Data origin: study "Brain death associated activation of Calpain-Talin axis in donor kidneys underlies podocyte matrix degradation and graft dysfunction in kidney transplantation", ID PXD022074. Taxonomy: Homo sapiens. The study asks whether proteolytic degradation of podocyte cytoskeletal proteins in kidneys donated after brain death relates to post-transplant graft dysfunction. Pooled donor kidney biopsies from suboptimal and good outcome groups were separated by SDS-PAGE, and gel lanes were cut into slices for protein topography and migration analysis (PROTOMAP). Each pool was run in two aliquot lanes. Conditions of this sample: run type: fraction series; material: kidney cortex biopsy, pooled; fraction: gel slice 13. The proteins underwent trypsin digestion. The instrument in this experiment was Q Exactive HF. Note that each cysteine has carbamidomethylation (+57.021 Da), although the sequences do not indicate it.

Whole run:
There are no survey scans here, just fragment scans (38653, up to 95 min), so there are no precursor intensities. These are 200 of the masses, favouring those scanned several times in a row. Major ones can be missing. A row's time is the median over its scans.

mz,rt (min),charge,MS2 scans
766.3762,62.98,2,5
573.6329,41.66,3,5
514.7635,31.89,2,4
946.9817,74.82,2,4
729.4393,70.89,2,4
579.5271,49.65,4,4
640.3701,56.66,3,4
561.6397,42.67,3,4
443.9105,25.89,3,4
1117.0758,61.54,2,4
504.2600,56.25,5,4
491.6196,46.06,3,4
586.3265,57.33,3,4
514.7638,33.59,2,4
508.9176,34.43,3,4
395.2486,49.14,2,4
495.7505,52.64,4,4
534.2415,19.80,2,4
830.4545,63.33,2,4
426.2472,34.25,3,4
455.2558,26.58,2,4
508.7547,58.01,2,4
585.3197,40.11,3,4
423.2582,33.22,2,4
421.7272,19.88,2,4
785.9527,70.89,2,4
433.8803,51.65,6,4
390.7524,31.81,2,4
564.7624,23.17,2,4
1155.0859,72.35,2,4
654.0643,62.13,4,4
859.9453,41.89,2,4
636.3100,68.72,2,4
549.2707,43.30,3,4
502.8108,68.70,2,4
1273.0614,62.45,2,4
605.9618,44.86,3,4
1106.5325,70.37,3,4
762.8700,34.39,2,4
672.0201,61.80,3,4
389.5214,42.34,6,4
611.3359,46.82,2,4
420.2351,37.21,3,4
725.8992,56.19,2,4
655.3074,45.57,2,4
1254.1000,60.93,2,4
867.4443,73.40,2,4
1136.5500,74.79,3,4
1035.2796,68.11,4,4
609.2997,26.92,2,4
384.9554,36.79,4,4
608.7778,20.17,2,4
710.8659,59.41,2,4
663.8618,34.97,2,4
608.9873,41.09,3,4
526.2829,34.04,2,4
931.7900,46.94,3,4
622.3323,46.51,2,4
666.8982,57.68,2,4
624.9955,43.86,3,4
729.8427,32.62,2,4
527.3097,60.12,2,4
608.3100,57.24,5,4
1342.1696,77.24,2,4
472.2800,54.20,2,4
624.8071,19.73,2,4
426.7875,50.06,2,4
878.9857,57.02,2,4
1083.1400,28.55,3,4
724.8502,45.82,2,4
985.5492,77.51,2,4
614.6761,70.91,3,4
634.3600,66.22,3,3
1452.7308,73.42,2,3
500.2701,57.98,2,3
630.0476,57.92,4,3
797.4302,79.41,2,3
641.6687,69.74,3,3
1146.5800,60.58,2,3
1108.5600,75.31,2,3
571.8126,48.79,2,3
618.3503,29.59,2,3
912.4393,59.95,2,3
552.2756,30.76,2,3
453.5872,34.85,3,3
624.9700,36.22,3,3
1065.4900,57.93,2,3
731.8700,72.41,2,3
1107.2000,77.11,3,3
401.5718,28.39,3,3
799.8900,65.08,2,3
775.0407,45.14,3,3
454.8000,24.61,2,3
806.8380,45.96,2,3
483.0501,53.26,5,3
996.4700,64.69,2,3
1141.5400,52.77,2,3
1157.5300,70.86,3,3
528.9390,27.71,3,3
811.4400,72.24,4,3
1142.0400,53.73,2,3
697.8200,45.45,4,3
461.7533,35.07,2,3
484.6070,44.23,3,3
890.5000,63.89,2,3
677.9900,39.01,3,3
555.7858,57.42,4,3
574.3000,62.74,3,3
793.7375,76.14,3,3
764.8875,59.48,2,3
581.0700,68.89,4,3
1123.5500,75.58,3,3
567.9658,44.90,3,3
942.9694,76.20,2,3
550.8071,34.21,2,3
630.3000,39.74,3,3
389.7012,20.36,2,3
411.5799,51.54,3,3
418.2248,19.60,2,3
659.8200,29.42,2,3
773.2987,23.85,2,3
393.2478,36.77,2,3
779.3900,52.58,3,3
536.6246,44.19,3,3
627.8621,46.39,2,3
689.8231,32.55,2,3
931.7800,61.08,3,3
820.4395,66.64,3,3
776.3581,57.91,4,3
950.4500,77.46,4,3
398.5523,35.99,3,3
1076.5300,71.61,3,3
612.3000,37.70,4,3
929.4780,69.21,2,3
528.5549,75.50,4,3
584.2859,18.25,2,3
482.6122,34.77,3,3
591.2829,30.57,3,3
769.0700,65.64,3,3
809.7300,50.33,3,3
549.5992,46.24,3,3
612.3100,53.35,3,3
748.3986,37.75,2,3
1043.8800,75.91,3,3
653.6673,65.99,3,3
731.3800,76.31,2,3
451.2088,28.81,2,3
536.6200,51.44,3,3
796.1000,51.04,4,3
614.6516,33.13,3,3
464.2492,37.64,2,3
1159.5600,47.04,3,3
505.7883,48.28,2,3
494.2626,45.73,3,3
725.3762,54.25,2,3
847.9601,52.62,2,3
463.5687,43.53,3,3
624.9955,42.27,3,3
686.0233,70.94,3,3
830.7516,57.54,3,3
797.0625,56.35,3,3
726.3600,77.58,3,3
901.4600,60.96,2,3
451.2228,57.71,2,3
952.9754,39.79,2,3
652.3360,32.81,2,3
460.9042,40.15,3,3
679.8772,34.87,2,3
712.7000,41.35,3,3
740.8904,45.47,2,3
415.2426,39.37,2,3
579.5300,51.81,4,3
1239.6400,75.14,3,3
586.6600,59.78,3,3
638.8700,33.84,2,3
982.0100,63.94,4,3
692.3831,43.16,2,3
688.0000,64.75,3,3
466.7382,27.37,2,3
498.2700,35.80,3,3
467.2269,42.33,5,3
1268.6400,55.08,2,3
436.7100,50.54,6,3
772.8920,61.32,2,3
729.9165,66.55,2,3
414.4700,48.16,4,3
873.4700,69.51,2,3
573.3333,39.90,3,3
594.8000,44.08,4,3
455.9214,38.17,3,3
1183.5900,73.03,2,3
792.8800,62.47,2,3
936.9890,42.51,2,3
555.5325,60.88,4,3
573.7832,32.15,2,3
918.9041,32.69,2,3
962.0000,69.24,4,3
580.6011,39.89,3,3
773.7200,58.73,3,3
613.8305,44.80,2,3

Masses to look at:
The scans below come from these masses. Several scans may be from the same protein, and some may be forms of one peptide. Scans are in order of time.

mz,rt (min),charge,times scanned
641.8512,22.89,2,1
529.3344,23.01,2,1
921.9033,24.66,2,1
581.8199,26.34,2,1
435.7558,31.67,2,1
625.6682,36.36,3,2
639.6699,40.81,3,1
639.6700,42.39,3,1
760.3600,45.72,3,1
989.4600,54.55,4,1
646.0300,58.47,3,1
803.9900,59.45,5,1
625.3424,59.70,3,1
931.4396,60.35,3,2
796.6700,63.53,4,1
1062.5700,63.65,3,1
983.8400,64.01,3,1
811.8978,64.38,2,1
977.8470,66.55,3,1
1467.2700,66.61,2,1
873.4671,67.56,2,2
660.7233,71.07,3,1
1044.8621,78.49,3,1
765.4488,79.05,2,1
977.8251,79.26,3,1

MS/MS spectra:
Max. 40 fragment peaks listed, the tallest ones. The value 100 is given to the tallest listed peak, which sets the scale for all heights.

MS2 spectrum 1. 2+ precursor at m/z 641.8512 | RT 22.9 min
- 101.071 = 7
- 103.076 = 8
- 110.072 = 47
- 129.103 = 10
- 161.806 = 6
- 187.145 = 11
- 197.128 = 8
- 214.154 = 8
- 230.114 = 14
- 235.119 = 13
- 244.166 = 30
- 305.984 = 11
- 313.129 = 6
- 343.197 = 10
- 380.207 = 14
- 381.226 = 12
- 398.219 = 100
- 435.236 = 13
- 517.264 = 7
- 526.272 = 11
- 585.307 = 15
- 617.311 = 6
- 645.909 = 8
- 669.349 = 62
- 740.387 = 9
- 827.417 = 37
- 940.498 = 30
Fragment ions: 435.24 is y3 +CKK, 669.35 is y5 +PH, 740.39 is y6 +A, 827.42 is y7 +S, 940.50 is y8 +L, 585.31 is y10^2 +TQ, 343.20 is b3 +ITQ, 129.10 is y1-18, 526.27 is y9-17^2, 197.13 is b2-18, 187.15 is a2, 230.11 is internal TQ, 235.12 is internal PH, 101.07 is imm Q, 110.07 is imm H
Candidates:
1) ITQLSAPHCKK (confidence 99%)
Protein: 2-aminomuconic semialdehyde dehydrogenase (ALDH8A1, Q9H2A2)

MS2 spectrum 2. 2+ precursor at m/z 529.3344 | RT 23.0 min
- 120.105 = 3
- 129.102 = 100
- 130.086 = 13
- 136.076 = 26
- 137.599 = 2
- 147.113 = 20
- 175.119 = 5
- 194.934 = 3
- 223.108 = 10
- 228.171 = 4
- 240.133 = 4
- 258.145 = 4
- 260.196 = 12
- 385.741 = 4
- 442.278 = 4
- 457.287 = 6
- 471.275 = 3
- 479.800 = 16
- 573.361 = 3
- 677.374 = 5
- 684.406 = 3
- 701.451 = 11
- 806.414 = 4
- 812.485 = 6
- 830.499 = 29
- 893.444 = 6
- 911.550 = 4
Fragment ions: 147.11 is y1 +K, 260.20 is y2 +L, 573.36 is y5 +EAI, 701.45 is y6 +K, 830.50 is y7 +E, 479.80 is y8^2 +K, 228.17 is b2 +VK, 911.55 is b8, 129.10 is y1-18, 130.09 is y1-17, 812.49 is y7-18
Candidates:
1) VKEKEAILK (confidence 99%)
Protein: Septin-10 (SEPTIN10, Q9P0V9)

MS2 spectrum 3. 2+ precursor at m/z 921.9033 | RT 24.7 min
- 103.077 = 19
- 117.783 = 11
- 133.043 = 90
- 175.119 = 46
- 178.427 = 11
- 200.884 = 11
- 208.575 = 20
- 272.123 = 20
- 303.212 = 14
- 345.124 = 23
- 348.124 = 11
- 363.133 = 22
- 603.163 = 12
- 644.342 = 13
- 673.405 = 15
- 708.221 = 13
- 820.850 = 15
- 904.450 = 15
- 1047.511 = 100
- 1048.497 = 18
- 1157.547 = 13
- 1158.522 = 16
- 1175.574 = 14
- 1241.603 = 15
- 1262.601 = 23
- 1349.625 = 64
Fragment ions: 175.12 is y1 +R, 303.21 is y2 +K, 673.41 is y5 +EQI, 1047.51 is y9, 1175.57 is y10 +Q, 1262.60 is y11 +S, 1349.63 is y12 +S, 820.85 is y14^2 +CM, 363.13 is b3 +TTC, 1157.55 is y10-18, 1158.52 is y10-17, 345.12 is b3-18, 133.04 is imm C(cam)
Candidates:
1) TTCMSSQGSDDEQIKR (confidence 99%)
Protein: Septin-10 (SEPTIN10, Q9P0V9)

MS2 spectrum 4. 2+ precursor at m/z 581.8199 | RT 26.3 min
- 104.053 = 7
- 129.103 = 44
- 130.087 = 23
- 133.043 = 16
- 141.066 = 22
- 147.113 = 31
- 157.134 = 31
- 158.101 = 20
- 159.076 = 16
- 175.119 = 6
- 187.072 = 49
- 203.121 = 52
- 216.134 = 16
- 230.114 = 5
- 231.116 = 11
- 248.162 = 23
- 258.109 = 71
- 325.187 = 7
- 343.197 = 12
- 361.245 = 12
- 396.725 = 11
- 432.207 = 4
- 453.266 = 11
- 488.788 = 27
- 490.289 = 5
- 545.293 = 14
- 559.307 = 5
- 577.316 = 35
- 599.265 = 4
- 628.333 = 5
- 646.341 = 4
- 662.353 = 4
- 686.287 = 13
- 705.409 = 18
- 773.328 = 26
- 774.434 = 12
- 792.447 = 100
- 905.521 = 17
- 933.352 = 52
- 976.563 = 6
Fragment ions: 147.11 is y1 +K, 248.16 is y2 +T, 361.25 is y3 +L, 490.29 is y4 +E, 577.32 is y5 +S, 705.41 is y6 +K, 792.45 is y7 +S, 396.73 is y7^2, 905.52 is y8 +I, 453.27 is y8^2, 976.56 is y9 +A, 488.79 is y9^2, 187.07 is b2 +AD, 258.11 is b3 +A, 129.10 is y1-18, 130.09 is y1-17, 559.31 is y5-18, 774.43 is y7-18, 159.08 is a2, 230.11 is a3, 216.13 is internal SK, 432.21 is internal SKSE
Candidates:
1) ADAISKSELTK (confidence 99%)
Protein: Septin-6 (SEPTIN6, Q14141)

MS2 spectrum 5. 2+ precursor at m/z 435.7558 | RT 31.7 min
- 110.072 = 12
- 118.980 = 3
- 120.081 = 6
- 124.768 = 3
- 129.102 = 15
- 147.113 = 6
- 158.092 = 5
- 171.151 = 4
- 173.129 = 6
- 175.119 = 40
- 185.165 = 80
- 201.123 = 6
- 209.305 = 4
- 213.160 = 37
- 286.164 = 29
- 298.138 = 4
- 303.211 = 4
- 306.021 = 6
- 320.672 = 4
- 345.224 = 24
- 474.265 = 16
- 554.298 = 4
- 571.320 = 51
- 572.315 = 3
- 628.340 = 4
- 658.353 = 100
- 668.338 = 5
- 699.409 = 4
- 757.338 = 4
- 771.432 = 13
Fragment ions: 175.12 is y1 +R, 345.22 is y3 +AV, 474.27 is y4 +E, 571.32 is y5 +P, 286.16 is y5^2, 658.35 is y6 +S, 771.43 is y7 +L, 213.16 is b2 +VL, 158.09 is y1-17, 554.30 is y5-17, 320.67 is y6-18^2, 185.17 is a2, 173.13 is internal LS-28, 201.12 is internal LS, 298.14 is internal PEA
Candidates:
1) VLSPEAVR (confidence 99%)
Protein: Glutaminase kidney isoform, mitochondrial (GLS, O94925)

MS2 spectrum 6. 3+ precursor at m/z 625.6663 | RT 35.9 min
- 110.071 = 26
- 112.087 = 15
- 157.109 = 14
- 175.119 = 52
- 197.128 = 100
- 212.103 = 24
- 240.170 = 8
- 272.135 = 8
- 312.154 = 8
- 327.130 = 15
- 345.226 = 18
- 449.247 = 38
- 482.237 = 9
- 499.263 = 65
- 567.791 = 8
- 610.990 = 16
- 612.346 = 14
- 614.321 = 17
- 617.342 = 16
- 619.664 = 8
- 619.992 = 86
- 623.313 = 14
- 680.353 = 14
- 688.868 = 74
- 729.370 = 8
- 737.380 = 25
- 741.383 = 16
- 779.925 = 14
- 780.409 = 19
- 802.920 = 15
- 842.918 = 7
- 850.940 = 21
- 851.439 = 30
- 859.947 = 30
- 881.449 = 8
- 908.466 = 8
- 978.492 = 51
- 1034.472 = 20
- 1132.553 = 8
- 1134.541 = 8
Fragment ions: 175.12 is y1 +R, 617.34 is y5, 780.41 is y6 +Y, 881.45 is y7 +T, 978.49 is y8 +P, 688.87 is y11^2 +IER, 802.92 is y13^2 +LD, 859.95 is y14^2 +N, 499.26 is b4, 612.35 is b5 +I, 741.38 is b6 +E, 449.25 is b7^2 +R, 680.35 is b11^2, 737.38 is b12^2 +N, 850.94 is b14^2 +LN, 157.11 is y1-18, 272.14 is y2-17, 623.31 is y10-18^2, 851.44 is y14-17^2, 482.24 is b4-17, 619.66 is p-18^3, 619.99 is p-17^3, 112.09 is imm R-17
Candidates:
1) RNLDIERPTYTNLNR (confidence 99%)
Protein: Tubulin alpha-1B chain (TUBA1B, P68363) (or a close relative)

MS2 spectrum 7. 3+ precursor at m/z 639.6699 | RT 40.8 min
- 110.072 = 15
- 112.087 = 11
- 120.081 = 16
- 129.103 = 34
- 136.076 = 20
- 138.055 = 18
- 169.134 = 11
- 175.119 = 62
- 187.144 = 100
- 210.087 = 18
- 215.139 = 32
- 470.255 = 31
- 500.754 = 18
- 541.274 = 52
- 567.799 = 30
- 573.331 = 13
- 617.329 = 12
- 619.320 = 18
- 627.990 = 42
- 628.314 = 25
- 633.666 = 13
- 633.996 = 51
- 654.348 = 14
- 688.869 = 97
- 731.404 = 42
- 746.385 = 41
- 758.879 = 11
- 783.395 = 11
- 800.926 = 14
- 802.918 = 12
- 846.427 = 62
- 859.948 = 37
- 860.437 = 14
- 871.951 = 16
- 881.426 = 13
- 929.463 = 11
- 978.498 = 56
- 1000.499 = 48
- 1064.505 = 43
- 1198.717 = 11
Compared with scan 6, this peptide measures about 42.01 Da heavier. The peaks in common include scan 6's y1, y5, y8, y11^2, y13^2 and y14^2. Moved by the same mass, divided by the ion's charge: scan 6's b4 to 541.27, b5 to 654.35, b6 to 783.40, b7^2 to 470.26, b14^2 to 871.95.
Fragment ions: 175.12 is y1 +R, 617.33 is y5, 978.50 is y8 +PTY, 567.80 is y9^2 +R, 688.87 is y11^2 +IE, 746.39 is y12^2 +D, 802.92 is y13^2 +L, 859.95 is y14^2 +N, 541.27 is b4, 654.35 is b5 +I, 783.40 is b6 +E, 470.26 is b7^2 +R, 871.95 is b14^2, 633.67 is p-18^3, 634.00 is p-17^3, 112.09 is imm R-17, 136.08 is imm Y
Candidates:
1) [Acetyl]-RNLDIERPTYTNLNR (confidence 80%)
Protein: Tubulin alpha-1B chain (TUBA1B, P68363) (or a close relative), if the peptide is right

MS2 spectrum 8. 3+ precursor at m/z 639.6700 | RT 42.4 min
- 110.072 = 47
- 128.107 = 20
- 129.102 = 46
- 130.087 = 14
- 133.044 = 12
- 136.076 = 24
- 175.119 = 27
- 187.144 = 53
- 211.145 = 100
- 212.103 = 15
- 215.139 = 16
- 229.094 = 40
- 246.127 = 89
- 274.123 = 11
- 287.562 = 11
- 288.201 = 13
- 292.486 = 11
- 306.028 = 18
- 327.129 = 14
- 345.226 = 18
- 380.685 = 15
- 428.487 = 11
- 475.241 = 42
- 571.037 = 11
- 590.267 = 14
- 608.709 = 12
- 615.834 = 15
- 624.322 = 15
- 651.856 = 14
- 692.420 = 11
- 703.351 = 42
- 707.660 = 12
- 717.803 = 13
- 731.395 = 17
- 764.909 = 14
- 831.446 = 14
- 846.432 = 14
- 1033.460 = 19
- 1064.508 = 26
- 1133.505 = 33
Fragment ions: 175.12 is y1 +R, 475.24 is y3 +HY, 590.27 is y4 +D, 703.35 is y5 +L, 831.45 is y6 +K, 615.83 is y10^2, 764.91 is y13^2 +NLA, 274.12 is b2 +CL, 133.04 is a1, 246.13 is a2, 110.07 is imm H, 136.08 is imm Y
Candidates:
1) CLNNLAASQLKLDHYR with an M+1 precursor (confidence 95%)
Protein: Peptidyl-prolyl cis-trans isomerase FKBP8 (FKBP8, Q14318)

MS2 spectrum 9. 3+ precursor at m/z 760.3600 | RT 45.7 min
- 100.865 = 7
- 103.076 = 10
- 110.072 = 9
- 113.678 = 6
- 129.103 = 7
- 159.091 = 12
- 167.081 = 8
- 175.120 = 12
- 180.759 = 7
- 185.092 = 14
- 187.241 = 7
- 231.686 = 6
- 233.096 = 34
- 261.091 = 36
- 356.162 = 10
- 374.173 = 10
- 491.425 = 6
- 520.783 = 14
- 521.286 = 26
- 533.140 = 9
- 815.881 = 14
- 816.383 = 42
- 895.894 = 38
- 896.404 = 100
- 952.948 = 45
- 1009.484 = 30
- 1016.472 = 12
Fragment ions: 175.12 is y1 +R, 520.78 is y8^2, 815.88 is y13^2, 895.89 is y14^2 +C, 261.09 is b2 +EM, 374.17 is b3 +L, 356.16 is b3-18, 233.10 is a2, 110.07 is imm H, 521.29 is y8^2 isotope, 816.38 is y13^2 isotope
Candidates:
1) EMLICTNMEDLREQTHTR with an M+2 precursor (confidence 65%)
2) EMLICTN[Deamidated]MEDLREQTHTR with an M+1 precursor (confidence 20%)
Protein: Septin-10 (SEPTIN10, Q9P0V9)

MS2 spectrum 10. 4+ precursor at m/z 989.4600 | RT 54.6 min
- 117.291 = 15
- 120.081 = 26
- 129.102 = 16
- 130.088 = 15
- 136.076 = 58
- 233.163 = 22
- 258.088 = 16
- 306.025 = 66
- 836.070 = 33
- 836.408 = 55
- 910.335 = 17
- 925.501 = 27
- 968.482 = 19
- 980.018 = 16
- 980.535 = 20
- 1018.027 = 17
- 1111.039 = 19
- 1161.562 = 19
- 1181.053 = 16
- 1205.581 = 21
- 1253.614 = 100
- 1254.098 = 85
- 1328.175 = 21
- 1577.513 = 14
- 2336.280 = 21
Fragment ions: 968.48 is y17^2, 1018.03 is y18^2 +V, 1111.04 is y20^2 +GE, 1161.56 is y21^2 +T, 1253.61 is y23^2 +PS, 836.07 is y23^3, 129.10 is y1-18, 130.09 is y1-17, 233.16 is a2, 258.09 is internal PC, 120.08 is imm F, 136.08 is imm Y, 836.41 is y23^3 isotope
Candidates:
1) FLPCSSYIDSYDPSTGEVYCRVPNSGKDEIEAAVK with an M+1 precursor (confidence 60%)
Protein: 2-aminomuconic semialdehyde dehydrogenase (ALDH8A1, Q9H2A2), if the peptide is right

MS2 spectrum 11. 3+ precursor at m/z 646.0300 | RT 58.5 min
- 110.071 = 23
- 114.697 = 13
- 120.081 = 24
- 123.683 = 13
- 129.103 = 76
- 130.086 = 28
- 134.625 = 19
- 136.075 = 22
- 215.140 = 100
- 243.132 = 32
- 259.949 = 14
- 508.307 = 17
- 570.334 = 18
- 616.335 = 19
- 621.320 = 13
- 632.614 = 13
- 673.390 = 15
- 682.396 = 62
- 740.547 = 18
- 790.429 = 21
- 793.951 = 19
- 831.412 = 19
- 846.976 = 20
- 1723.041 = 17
Fragment ions: 682.40 is y12^2, 790.43 is y14^2 +TD, 846.98 is y15^2 +L, 243.13 is b2 +EL, 616.34 is b11^2, 793.95 is b14^2 +LLE, 129.10 is y1-18, 130.09 is y1-17, 673.39 is y12-18^2, 215.14 is a2, 110.07 is imm H
Candidates:
1) ELLTDHRVPGLLLEAMK with an M+1 precursor (confidence 90%)
Protein: Rab-interacting lysosomal protein (RILP, Q96NA2)

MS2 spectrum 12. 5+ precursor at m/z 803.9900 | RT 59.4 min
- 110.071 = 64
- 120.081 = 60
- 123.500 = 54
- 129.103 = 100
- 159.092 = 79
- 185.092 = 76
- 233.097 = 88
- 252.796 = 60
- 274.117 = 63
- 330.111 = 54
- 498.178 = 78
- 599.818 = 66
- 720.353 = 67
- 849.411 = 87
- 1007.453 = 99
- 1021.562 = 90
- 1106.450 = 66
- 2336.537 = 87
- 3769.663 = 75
Fragment ions: none
Candidates: none found

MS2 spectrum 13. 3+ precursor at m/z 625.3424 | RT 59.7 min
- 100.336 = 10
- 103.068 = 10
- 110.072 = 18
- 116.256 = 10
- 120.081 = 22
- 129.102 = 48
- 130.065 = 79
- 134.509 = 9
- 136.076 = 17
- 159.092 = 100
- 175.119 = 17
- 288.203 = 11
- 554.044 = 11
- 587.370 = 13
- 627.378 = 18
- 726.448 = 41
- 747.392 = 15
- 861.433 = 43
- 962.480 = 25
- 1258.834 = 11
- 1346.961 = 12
Fragment ions: 175.12 is y1 +R, 288.20 is y2 +I, 587.37 is y4 +WL, 747.39 is y5 +C, 861.43 is y6 +N, 962.48 is y7 +T, 627.38 is b6, 726.45 is b7 +V, 159.09 is imm W
Candidates:
1) KLQSGLVWTNCWLIR (confidence 99%)
Protein: 2-aminomuconic semialdehyde dehydrogenase (ALDH8A1, Q9H2A2)

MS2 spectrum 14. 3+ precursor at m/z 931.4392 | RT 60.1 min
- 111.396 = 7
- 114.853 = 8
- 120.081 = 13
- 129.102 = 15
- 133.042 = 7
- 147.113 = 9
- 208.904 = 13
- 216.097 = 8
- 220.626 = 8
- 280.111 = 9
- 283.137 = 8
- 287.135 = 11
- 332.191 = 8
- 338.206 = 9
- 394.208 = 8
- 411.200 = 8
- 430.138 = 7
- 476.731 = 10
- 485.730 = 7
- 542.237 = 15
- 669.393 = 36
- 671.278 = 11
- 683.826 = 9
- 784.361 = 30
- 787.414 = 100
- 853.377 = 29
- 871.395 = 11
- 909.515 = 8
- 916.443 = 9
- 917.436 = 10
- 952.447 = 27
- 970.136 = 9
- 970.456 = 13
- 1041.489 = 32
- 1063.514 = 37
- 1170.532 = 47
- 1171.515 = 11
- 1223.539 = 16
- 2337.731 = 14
Fragment ions: 147.11 is y1 +K, 787.41 is y7, 394.21 is y7^2, 916.44 is y8 +E, 1063.51 is y9 +F, 1223.54 is y10 +C, 671.28 is b5, 784.36 is b6 +L, 871.40 is b7 +S, 970.46 is b8 +V, 485.73 is b8^2, 1041.49 is b9 +A, 1170.53 is b10 +E, 129.10 is y1-18, 853.38 is b7-18, 952.45 is b8-18, 476.73 is b8-18^2, 683.83 is b12-18^2, 216.10 is internal TN, 283.14 is internal PAN, 287.14 is internal TNA, 542.24 is internal PANQM, 120.08 is imm F, 133.04 is imm C(cam)
Candidates:
1) [Acetyl]-AYHEQLSVAEITNACFEPANQMVK (confidence 30%)
Protein: Tubulin alpha-1B chain (TUBA1B, P68363) (or a close relative), if the peptide is right

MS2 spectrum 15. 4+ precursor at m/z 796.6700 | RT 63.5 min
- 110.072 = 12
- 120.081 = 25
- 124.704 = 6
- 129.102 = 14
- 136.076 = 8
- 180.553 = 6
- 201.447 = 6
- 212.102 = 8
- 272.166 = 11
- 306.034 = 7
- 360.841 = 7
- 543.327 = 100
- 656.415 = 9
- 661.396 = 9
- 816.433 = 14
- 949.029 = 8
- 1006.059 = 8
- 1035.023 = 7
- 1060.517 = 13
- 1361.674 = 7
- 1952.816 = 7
Fragment ions: 543.33 is y5, 272.17 is y5^2, 656.42 is y6 +I, 816.43 is y7 +C, 1060.52 is y9 +DE, 661.40 is b13^2, 949.03 is b18^2, 1006.06 is b19^2 +N, 120.08 is imm F
Candidates:
1) KLSLELGGKNPAIIFEDANLDECIPATVR (confidence 90%)
Protein: 2-aminomuconic semialdehyde dehydrogenase (ALDH8A1, Q9H2A2)

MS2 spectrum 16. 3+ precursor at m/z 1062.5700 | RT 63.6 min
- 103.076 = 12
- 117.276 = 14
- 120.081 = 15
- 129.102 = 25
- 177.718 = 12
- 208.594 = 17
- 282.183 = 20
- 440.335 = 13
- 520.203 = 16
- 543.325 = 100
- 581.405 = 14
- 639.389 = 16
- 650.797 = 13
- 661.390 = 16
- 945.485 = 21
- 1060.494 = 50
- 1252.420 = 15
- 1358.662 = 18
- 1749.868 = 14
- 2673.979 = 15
Fragment ions: 543.33 is y5, 945.49 is y8 +ECI, 1060.49 is y9 +D, 1358.66 is y12 +ANL, 661.39 is b13^2, 639.39 is y6-17, 120.08 is imm F
Candidates:
1) KLSLELGGKNPAIIFEDANLDECIPATVR with an M+2 precursor (confidence 60%)
Protein: 2-aminomuconic semialdehyde dehydrogenase (ALDH8A1, Q9H2A2), if the peptide is right

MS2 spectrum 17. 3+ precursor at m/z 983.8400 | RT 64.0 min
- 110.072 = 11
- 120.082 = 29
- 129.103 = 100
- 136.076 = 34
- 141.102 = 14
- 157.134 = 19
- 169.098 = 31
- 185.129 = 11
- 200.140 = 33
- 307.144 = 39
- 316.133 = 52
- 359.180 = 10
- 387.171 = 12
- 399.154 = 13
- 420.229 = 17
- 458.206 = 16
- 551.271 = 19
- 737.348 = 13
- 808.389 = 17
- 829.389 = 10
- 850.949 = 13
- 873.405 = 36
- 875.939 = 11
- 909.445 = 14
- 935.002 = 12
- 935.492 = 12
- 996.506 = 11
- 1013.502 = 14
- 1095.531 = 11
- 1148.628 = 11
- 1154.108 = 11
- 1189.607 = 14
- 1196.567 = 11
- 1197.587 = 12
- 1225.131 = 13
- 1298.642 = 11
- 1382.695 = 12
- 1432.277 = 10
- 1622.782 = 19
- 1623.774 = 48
Fragment ions: 307.14 is y2 +CK, 420.23 is y3 +L, 551.27 is y4 +M, 737.35 is y5 +W, 808.39 is y6 +A, 909.45 is y7 +T, 1095.53 is y9 +SV, 1196.57 is y10 +T, 1622.78 is y14, 875.94 is y15^2 +K, 1154.11 is y21^2, 1189.61 is y22^2 +A, 1225.13 is y23^2 +A, 1298.64 is y24^2 +M[Oxidation], 1382.70 is y26^2 +PA, 185.13 is b2 +IA, 129.10 is y1-18, 157.13 is a2, 316.13 is internal PAM[Oxidation], 387.17 is internal APAM[Oxidation], 458.21 is internal PAM[Oxidation]AA, 1623.77 is y14 isotope
Candidates:
1) IAPAM[Oxidation]AAGN[Deamidated]TVIAKPSELTSVTAWMLCK with an M+1 precursor (confidence 90%)
Protein: 2-aminomuconic semialdehyde dehydrogenase (ALDH8A1, Q9H2A2)

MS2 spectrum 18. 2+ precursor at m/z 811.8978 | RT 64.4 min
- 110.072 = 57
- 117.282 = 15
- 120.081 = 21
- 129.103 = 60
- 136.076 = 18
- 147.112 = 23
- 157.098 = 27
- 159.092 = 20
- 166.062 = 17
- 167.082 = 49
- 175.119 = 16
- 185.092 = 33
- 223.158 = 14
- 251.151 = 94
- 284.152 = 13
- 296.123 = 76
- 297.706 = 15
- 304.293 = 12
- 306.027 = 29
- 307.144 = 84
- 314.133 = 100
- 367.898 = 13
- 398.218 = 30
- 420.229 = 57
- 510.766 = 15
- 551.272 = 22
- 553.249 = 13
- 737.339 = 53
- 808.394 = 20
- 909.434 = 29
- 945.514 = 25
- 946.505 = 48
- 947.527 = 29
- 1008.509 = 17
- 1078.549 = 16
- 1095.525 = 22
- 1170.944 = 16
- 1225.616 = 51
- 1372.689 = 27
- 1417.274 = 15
Fragment ions: 147.11 is y1 +K, 307.14 is y2 +C, 420.23 is y3 +L, 551.27 is y4 +M, 737.34 is y5 +W, 808.39 is y6 +A, 909.43 is y7 +T, 1008.51 is y8 +V, 1095.53 is y9 +S, 185.09 is b2 +PS, 314.13 is b3 +E, 129.10 is y1-18, 167.08 is b2-18, 296.12 is b3-18, 157.10 is a2, 159.09 is imm W
Candidates:
1) PSELTSVTAWMLCK (confidence 99%)
Protein: 2-aminomuconic semialdehyde dehydrogenase (ALDH8A1, Q9H2A2)

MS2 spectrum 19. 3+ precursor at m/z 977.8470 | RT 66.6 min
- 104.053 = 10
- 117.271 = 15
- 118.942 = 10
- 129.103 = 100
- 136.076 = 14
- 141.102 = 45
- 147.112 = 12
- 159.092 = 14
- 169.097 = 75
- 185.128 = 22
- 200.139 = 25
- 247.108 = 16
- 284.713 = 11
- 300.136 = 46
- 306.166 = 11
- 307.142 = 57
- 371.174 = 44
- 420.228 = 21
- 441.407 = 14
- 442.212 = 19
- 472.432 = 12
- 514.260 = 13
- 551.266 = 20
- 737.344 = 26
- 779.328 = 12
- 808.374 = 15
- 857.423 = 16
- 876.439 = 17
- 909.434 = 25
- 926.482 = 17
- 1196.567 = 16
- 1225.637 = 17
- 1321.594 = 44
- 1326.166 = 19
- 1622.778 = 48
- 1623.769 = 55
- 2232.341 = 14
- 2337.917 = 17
Relative to scan 18, this peptide measures about 1308.74 Da heavier. Shared peaks include scan 18's y1, y2, y3, y4, y5 and y7.
Fragment ions: 147.11 is y1 +K, 307.14 is y2 +C, 420.23 is y3 +L, 551.27 is y4 +M, 737.34 is y5 +W, 808.37 is y6 +A, 909.43 is y7 +T, 1196.57 is y10 +TSV, 1622.78 is y14, 185.13 is b2 +IA, 129.10 is y1-18, 300.14 is internal PAM, 371.17 is internal APAM, 442.21 is internal PAMAA, 104.05 is imm M, 159.09 is imm W, 1623.77 is y14 isotope
Candidates:
1) IAPAMAAGNTVIAKPSELTSVTAWMLCK (confidence 90%)
Protein: 2-aminomuconic semialdehyde dehydrogenase (ALDH8A1, Q9H2A2)

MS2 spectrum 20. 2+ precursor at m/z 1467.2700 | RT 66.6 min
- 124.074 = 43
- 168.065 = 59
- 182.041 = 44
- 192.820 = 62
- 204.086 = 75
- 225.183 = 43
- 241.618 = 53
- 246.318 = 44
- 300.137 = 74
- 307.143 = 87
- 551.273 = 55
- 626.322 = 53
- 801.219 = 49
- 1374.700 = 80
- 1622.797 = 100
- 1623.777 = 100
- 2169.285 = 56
Fragment ions: 307.14 is y2 +CK, 551.27 is y4 +ML, 1622.80 is y14, 626.32 is b7, 300.14 is internal PAM
Candidates:
1) IAPAMAAGNTVIAKPSELTSVTAWMLCK with an M+2 precursor (confidence 45%)
2) IAPAMAAGN[Deamidated]TVIAKPSELTSVTAWMLCK with an M+1 precursor (confidence 15%)
Protein: 2-aminomuconic semialdehyde dehydrogenase (ALDH8A1, Q9H2A2), if the peptide is right

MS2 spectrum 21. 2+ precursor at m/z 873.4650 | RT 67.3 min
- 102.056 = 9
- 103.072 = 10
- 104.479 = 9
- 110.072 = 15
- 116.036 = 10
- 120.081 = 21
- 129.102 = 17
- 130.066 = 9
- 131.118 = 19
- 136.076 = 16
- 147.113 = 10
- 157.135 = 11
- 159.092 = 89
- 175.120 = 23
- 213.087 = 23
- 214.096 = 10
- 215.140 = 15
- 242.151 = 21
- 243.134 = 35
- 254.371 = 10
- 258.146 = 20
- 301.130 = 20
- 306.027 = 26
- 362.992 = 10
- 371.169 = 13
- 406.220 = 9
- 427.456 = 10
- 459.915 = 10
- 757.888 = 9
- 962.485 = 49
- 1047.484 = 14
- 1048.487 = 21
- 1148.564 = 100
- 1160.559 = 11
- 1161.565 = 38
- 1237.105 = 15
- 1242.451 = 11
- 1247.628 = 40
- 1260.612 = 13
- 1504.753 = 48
Fragment ions: 175.12 is y1 +R, 962.49 is y7, 1148.56 is y8 +W, 1247.63 is y9 +V, 1504.75 is y12 +SGL, 242.15 is b2 +LQ, 258.15 is internal SGL, 159.09 is imm W
Candidates:
1) LQSGLVWTNCWLIR (confidence 90%)
Protein: 2-aminomuconic semialdehyde dehydrogenase (ALDH8A1, Q9H2A2)

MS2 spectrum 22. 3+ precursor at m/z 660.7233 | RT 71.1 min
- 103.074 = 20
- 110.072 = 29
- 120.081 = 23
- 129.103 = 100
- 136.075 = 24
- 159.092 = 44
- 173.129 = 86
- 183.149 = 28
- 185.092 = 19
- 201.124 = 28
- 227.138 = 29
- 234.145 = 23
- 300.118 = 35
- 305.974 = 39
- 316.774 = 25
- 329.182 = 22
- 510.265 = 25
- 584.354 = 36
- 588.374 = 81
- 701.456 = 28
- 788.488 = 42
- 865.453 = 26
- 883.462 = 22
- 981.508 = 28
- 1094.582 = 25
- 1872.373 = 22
Fragment ions: 234.15 is y2 +SK, 588.37 is y6, 701.46 is y7 +I, 788.49 is y8 +S, 584.35 is b5, 883.46 is b8 +PSD, 129.10 is y1-18, 227.14 is b4-18^2, 865.45 is b8-18, 300.12 is internal PSD, 329.18 is internal SIGA, 159.09 is imm W
Candidates:
1) WKVGIPSDPLVSIGALISK (confidence 90%)
Protein: 2-aminomuconic semialdehyde dehydrogenase (ALDH8A1, Q9H2A2)

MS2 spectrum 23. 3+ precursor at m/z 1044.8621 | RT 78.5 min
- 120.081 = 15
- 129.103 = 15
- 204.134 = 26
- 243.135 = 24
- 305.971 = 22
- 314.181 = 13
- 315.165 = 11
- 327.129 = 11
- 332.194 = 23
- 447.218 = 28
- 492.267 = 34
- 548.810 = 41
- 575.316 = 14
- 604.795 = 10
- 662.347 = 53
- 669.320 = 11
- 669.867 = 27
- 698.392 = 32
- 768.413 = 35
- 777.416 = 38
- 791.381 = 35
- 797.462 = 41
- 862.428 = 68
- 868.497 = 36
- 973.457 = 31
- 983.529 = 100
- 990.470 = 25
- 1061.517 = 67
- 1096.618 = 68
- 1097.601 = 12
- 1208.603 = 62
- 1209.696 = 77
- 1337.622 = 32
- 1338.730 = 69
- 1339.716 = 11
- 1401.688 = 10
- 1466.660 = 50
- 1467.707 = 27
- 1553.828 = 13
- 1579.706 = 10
Fragment ions: 204.13 is y2 +GK, 332.19 is y3 +Q, 447.22 is y4 +D, 575.32 is y5 +K, 662.35 is y6 +S, 791.38 is y7 +E, 862.43 is y8 +A, 990.47 is y9 +Q, 1061.52 is y10 +A, 1208.60 is y11 +F, 604.80 is y11^2, 1337.62 is y12 +E, 669.32 is y12^2, 1466.66 is y13 +E, 698.39 is b6, 797.46 is b7 +V, 868.50 is b8 +A, 983.53 is b9 +D, 492.27 is b9^2, 1096.62 is b10 +L, 548.81 is b10^2, 1209.70 is b11 +L, 1338.73 is b12 +E, 669.87 is b12^2, 1553.83 is b14 +QS, 777.42 is b14^2, 129.10 is y1-18, 314.18 is y3-18, 315.17 is y3-17, 973.46 is y9-17, 768.41 is b14-18^2, 243.14 is internal LE, 120.08 is imm F
Candidates:
1) SRVLNQVADLLEQSLEEFAQAESKDQGK (confidence 99%)
Protein: 2-aminomuconic semialdehyde dehydrogenase (ALDH8A1, Q9H2A2)

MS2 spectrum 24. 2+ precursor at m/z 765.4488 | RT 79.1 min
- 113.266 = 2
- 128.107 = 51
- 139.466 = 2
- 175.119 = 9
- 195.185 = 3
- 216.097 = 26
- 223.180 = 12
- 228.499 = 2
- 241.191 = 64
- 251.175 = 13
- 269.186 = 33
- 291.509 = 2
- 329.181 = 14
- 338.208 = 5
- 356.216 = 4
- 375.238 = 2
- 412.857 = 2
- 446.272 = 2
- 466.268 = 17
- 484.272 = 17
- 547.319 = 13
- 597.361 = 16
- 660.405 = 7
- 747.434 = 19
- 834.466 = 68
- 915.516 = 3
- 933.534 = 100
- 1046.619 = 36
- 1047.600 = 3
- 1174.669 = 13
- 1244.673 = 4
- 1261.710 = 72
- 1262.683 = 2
Fragment ions: 175.12 is y1 +R, 375.24 is y3 +SL, 446.27 is y4 +A, 547.32 is y5 +T, 660.41 is y6 +I, 747.43 is y7 +S, 834.47 is y8 +S, 933.53 is y9 +V, 1046.62 is y10 +I, 1174.67 is y11 +Q, 1261.71 is y12 +S, 269.19 is b2 +[Acetyl]-LI, 356.22 is b3 +S, 484.27 is b4 +Q, 597.36 is b5 +I, 915.52 is y9-18, 1244.67 is y12-17, 251.18 is b2-18, 338.21 is b3-18, 466.27 is b4-18, 128.11 is a1, 241.19 is a2, 216.10 is internal SQ, 329.18 is internal ISQ
Candidates:
1) [Acetyl]-LISQIVSSITASLR (confidence 80%)
Protein: Tubulin alpha-1B chain (TUBA1B, P68363) (or a close relative), if the peptide is right

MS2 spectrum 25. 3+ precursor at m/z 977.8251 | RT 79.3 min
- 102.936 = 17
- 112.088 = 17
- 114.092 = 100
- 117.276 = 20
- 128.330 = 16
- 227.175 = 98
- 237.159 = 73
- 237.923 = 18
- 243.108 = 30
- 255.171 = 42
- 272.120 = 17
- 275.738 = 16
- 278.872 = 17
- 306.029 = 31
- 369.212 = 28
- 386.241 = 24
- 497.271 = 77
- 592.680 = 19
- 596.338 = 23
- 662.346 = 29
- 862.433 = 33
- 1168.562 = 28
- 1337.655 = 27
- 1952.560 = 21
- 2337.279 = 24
Fragment ions: 662.35 is y6, 862.43 is y8 +AE, 1168.56 is y21^2, 255.17 is b2 +[Acetyl]-VL, 369.21 is b3 +N, 497.27 is b4 +Q, 596.34 is b5 +V, 237.16 is b2-18, 114.09 is a1, 227.18 is a2, 243.11 is internal NQ
Candidates:
1) [Acetyl]-VLNQVADLLEQSLEEFAQAESKDQGK (confidence 40%)
Protein: 2-aminomuconic semialdehyde dehydrogenase (ALDH8A1, Q9H2A2), if the peptide is right

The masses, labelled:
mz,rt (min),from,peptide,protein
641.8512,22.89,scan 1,ITQLSAPHCKK,ALDH8A1
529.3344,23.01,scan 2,VKEKEAILK,SEPTIN10
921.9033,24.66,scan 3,TTCMSSQGSDDEQIKR,SEPTIN10
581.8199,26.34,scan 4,ADAISKSELTK,SEPTIN6
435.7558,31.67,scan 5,VLSPEAVR,GLS
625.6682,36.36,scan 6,RNLDIERPTYTNLNR,TUBA1B (or a close relative)
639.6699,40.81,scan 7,[Acetyl]-RNLDIERPTYTNLNR (uncertain),"TUBA1B (or a close relative), if the peptide is right"
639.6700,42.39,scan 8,CLNNLAASQLKLDHYR with an M+1 precursor,FKBP8
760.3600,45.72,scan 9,EMLICTNMEDLREQTHTR with an M+2 precursor (uncertain),SEPTIN10
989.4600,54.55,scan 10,FLPCSSYIDSYDPSTGEVYCRVPNSGKDEIEAAVK with an M+1 precursor (uncertain),"ALDH8A1, if the peptide is right"
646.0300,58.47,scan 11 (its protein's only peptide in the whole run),ELLTDHRVPGLLLEAMK with an M+1 precursor,RILP (rests on one peptide)
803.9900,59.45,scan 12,unlabelled,-
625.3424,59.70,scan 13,KLQSGLVWTNCWLIR,ALDH8A1
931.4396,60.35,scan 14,[Acetyl]-AYHEQLSVAEITNACFEPANQMVK (only a guess),"TUBA1B (or a close relative), if the peptide is right"
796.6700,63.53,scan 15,KLSLELGGKNPAIIFEDANLDECIPATVR,ALDH8A1
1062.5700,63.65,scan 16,KLSLELGGKNPAIIFEDANLDECIPATVR with an M+2 precursor (uncertain),"ALDH8A1, if the peptide is right"
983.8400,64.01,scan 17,IAPAM[Oxidation]AAGN[Deamidated]TVIAKPSELTSVTAWMLCK with an M+1 precursor,ALDH8A1
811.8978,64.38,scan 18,PSELTSVTAWMLCK,ALDH8A1
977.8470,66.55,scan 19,IAPAMAAGNTVIAKPSELTSVTAWMLCK,ALDH8A1
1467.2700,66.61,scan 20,IAPAMAAGNTVIAKPSELTSVTAWMLCK with an M+2 precursor (only a guess),"ALDH8A1, if the peptide is right"
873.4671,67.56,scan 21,LQSGLVWTNCWLIR,ALDH8A1
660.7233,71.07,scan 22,WKVGIPSDPLVSIGALISK,ALDH8A1
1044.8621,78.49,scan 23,SRVLNQVADLLEQSLEEFAQAESKDQGK,ALDH8A1
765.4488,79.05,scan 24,[Acetyl]-LISQIVSSITASLR (uncertain),"TUBA1B (or a close relative), if the peptide is right"
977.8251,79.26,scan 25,[Acetyl]-VLNQVADLLEQSLEEFAQAESKDQGK (only a guess),"ALDH8A1, if the peptide is right"

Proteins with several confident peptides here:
- Scans 1, 13, 15, 17, 18, 19, 21, 22 and 23: 8 peptides of 2-aminomuconic semialdehyde dehydrogenase (ALDH8A1, Q9H2A2). These scans cover residues 70-97, 165-192, 239-277, 314-332 and 437-451 of its 487 residues. Scans 10, 16, 20 and 25 may belong here too.
- Scans 2, 3 and 9: 3 peptides of Septin-10 (SEPTIN10, Q9P0V9). These scans cover residues 20-35, 300-317 and 374-382 of its 454 residues.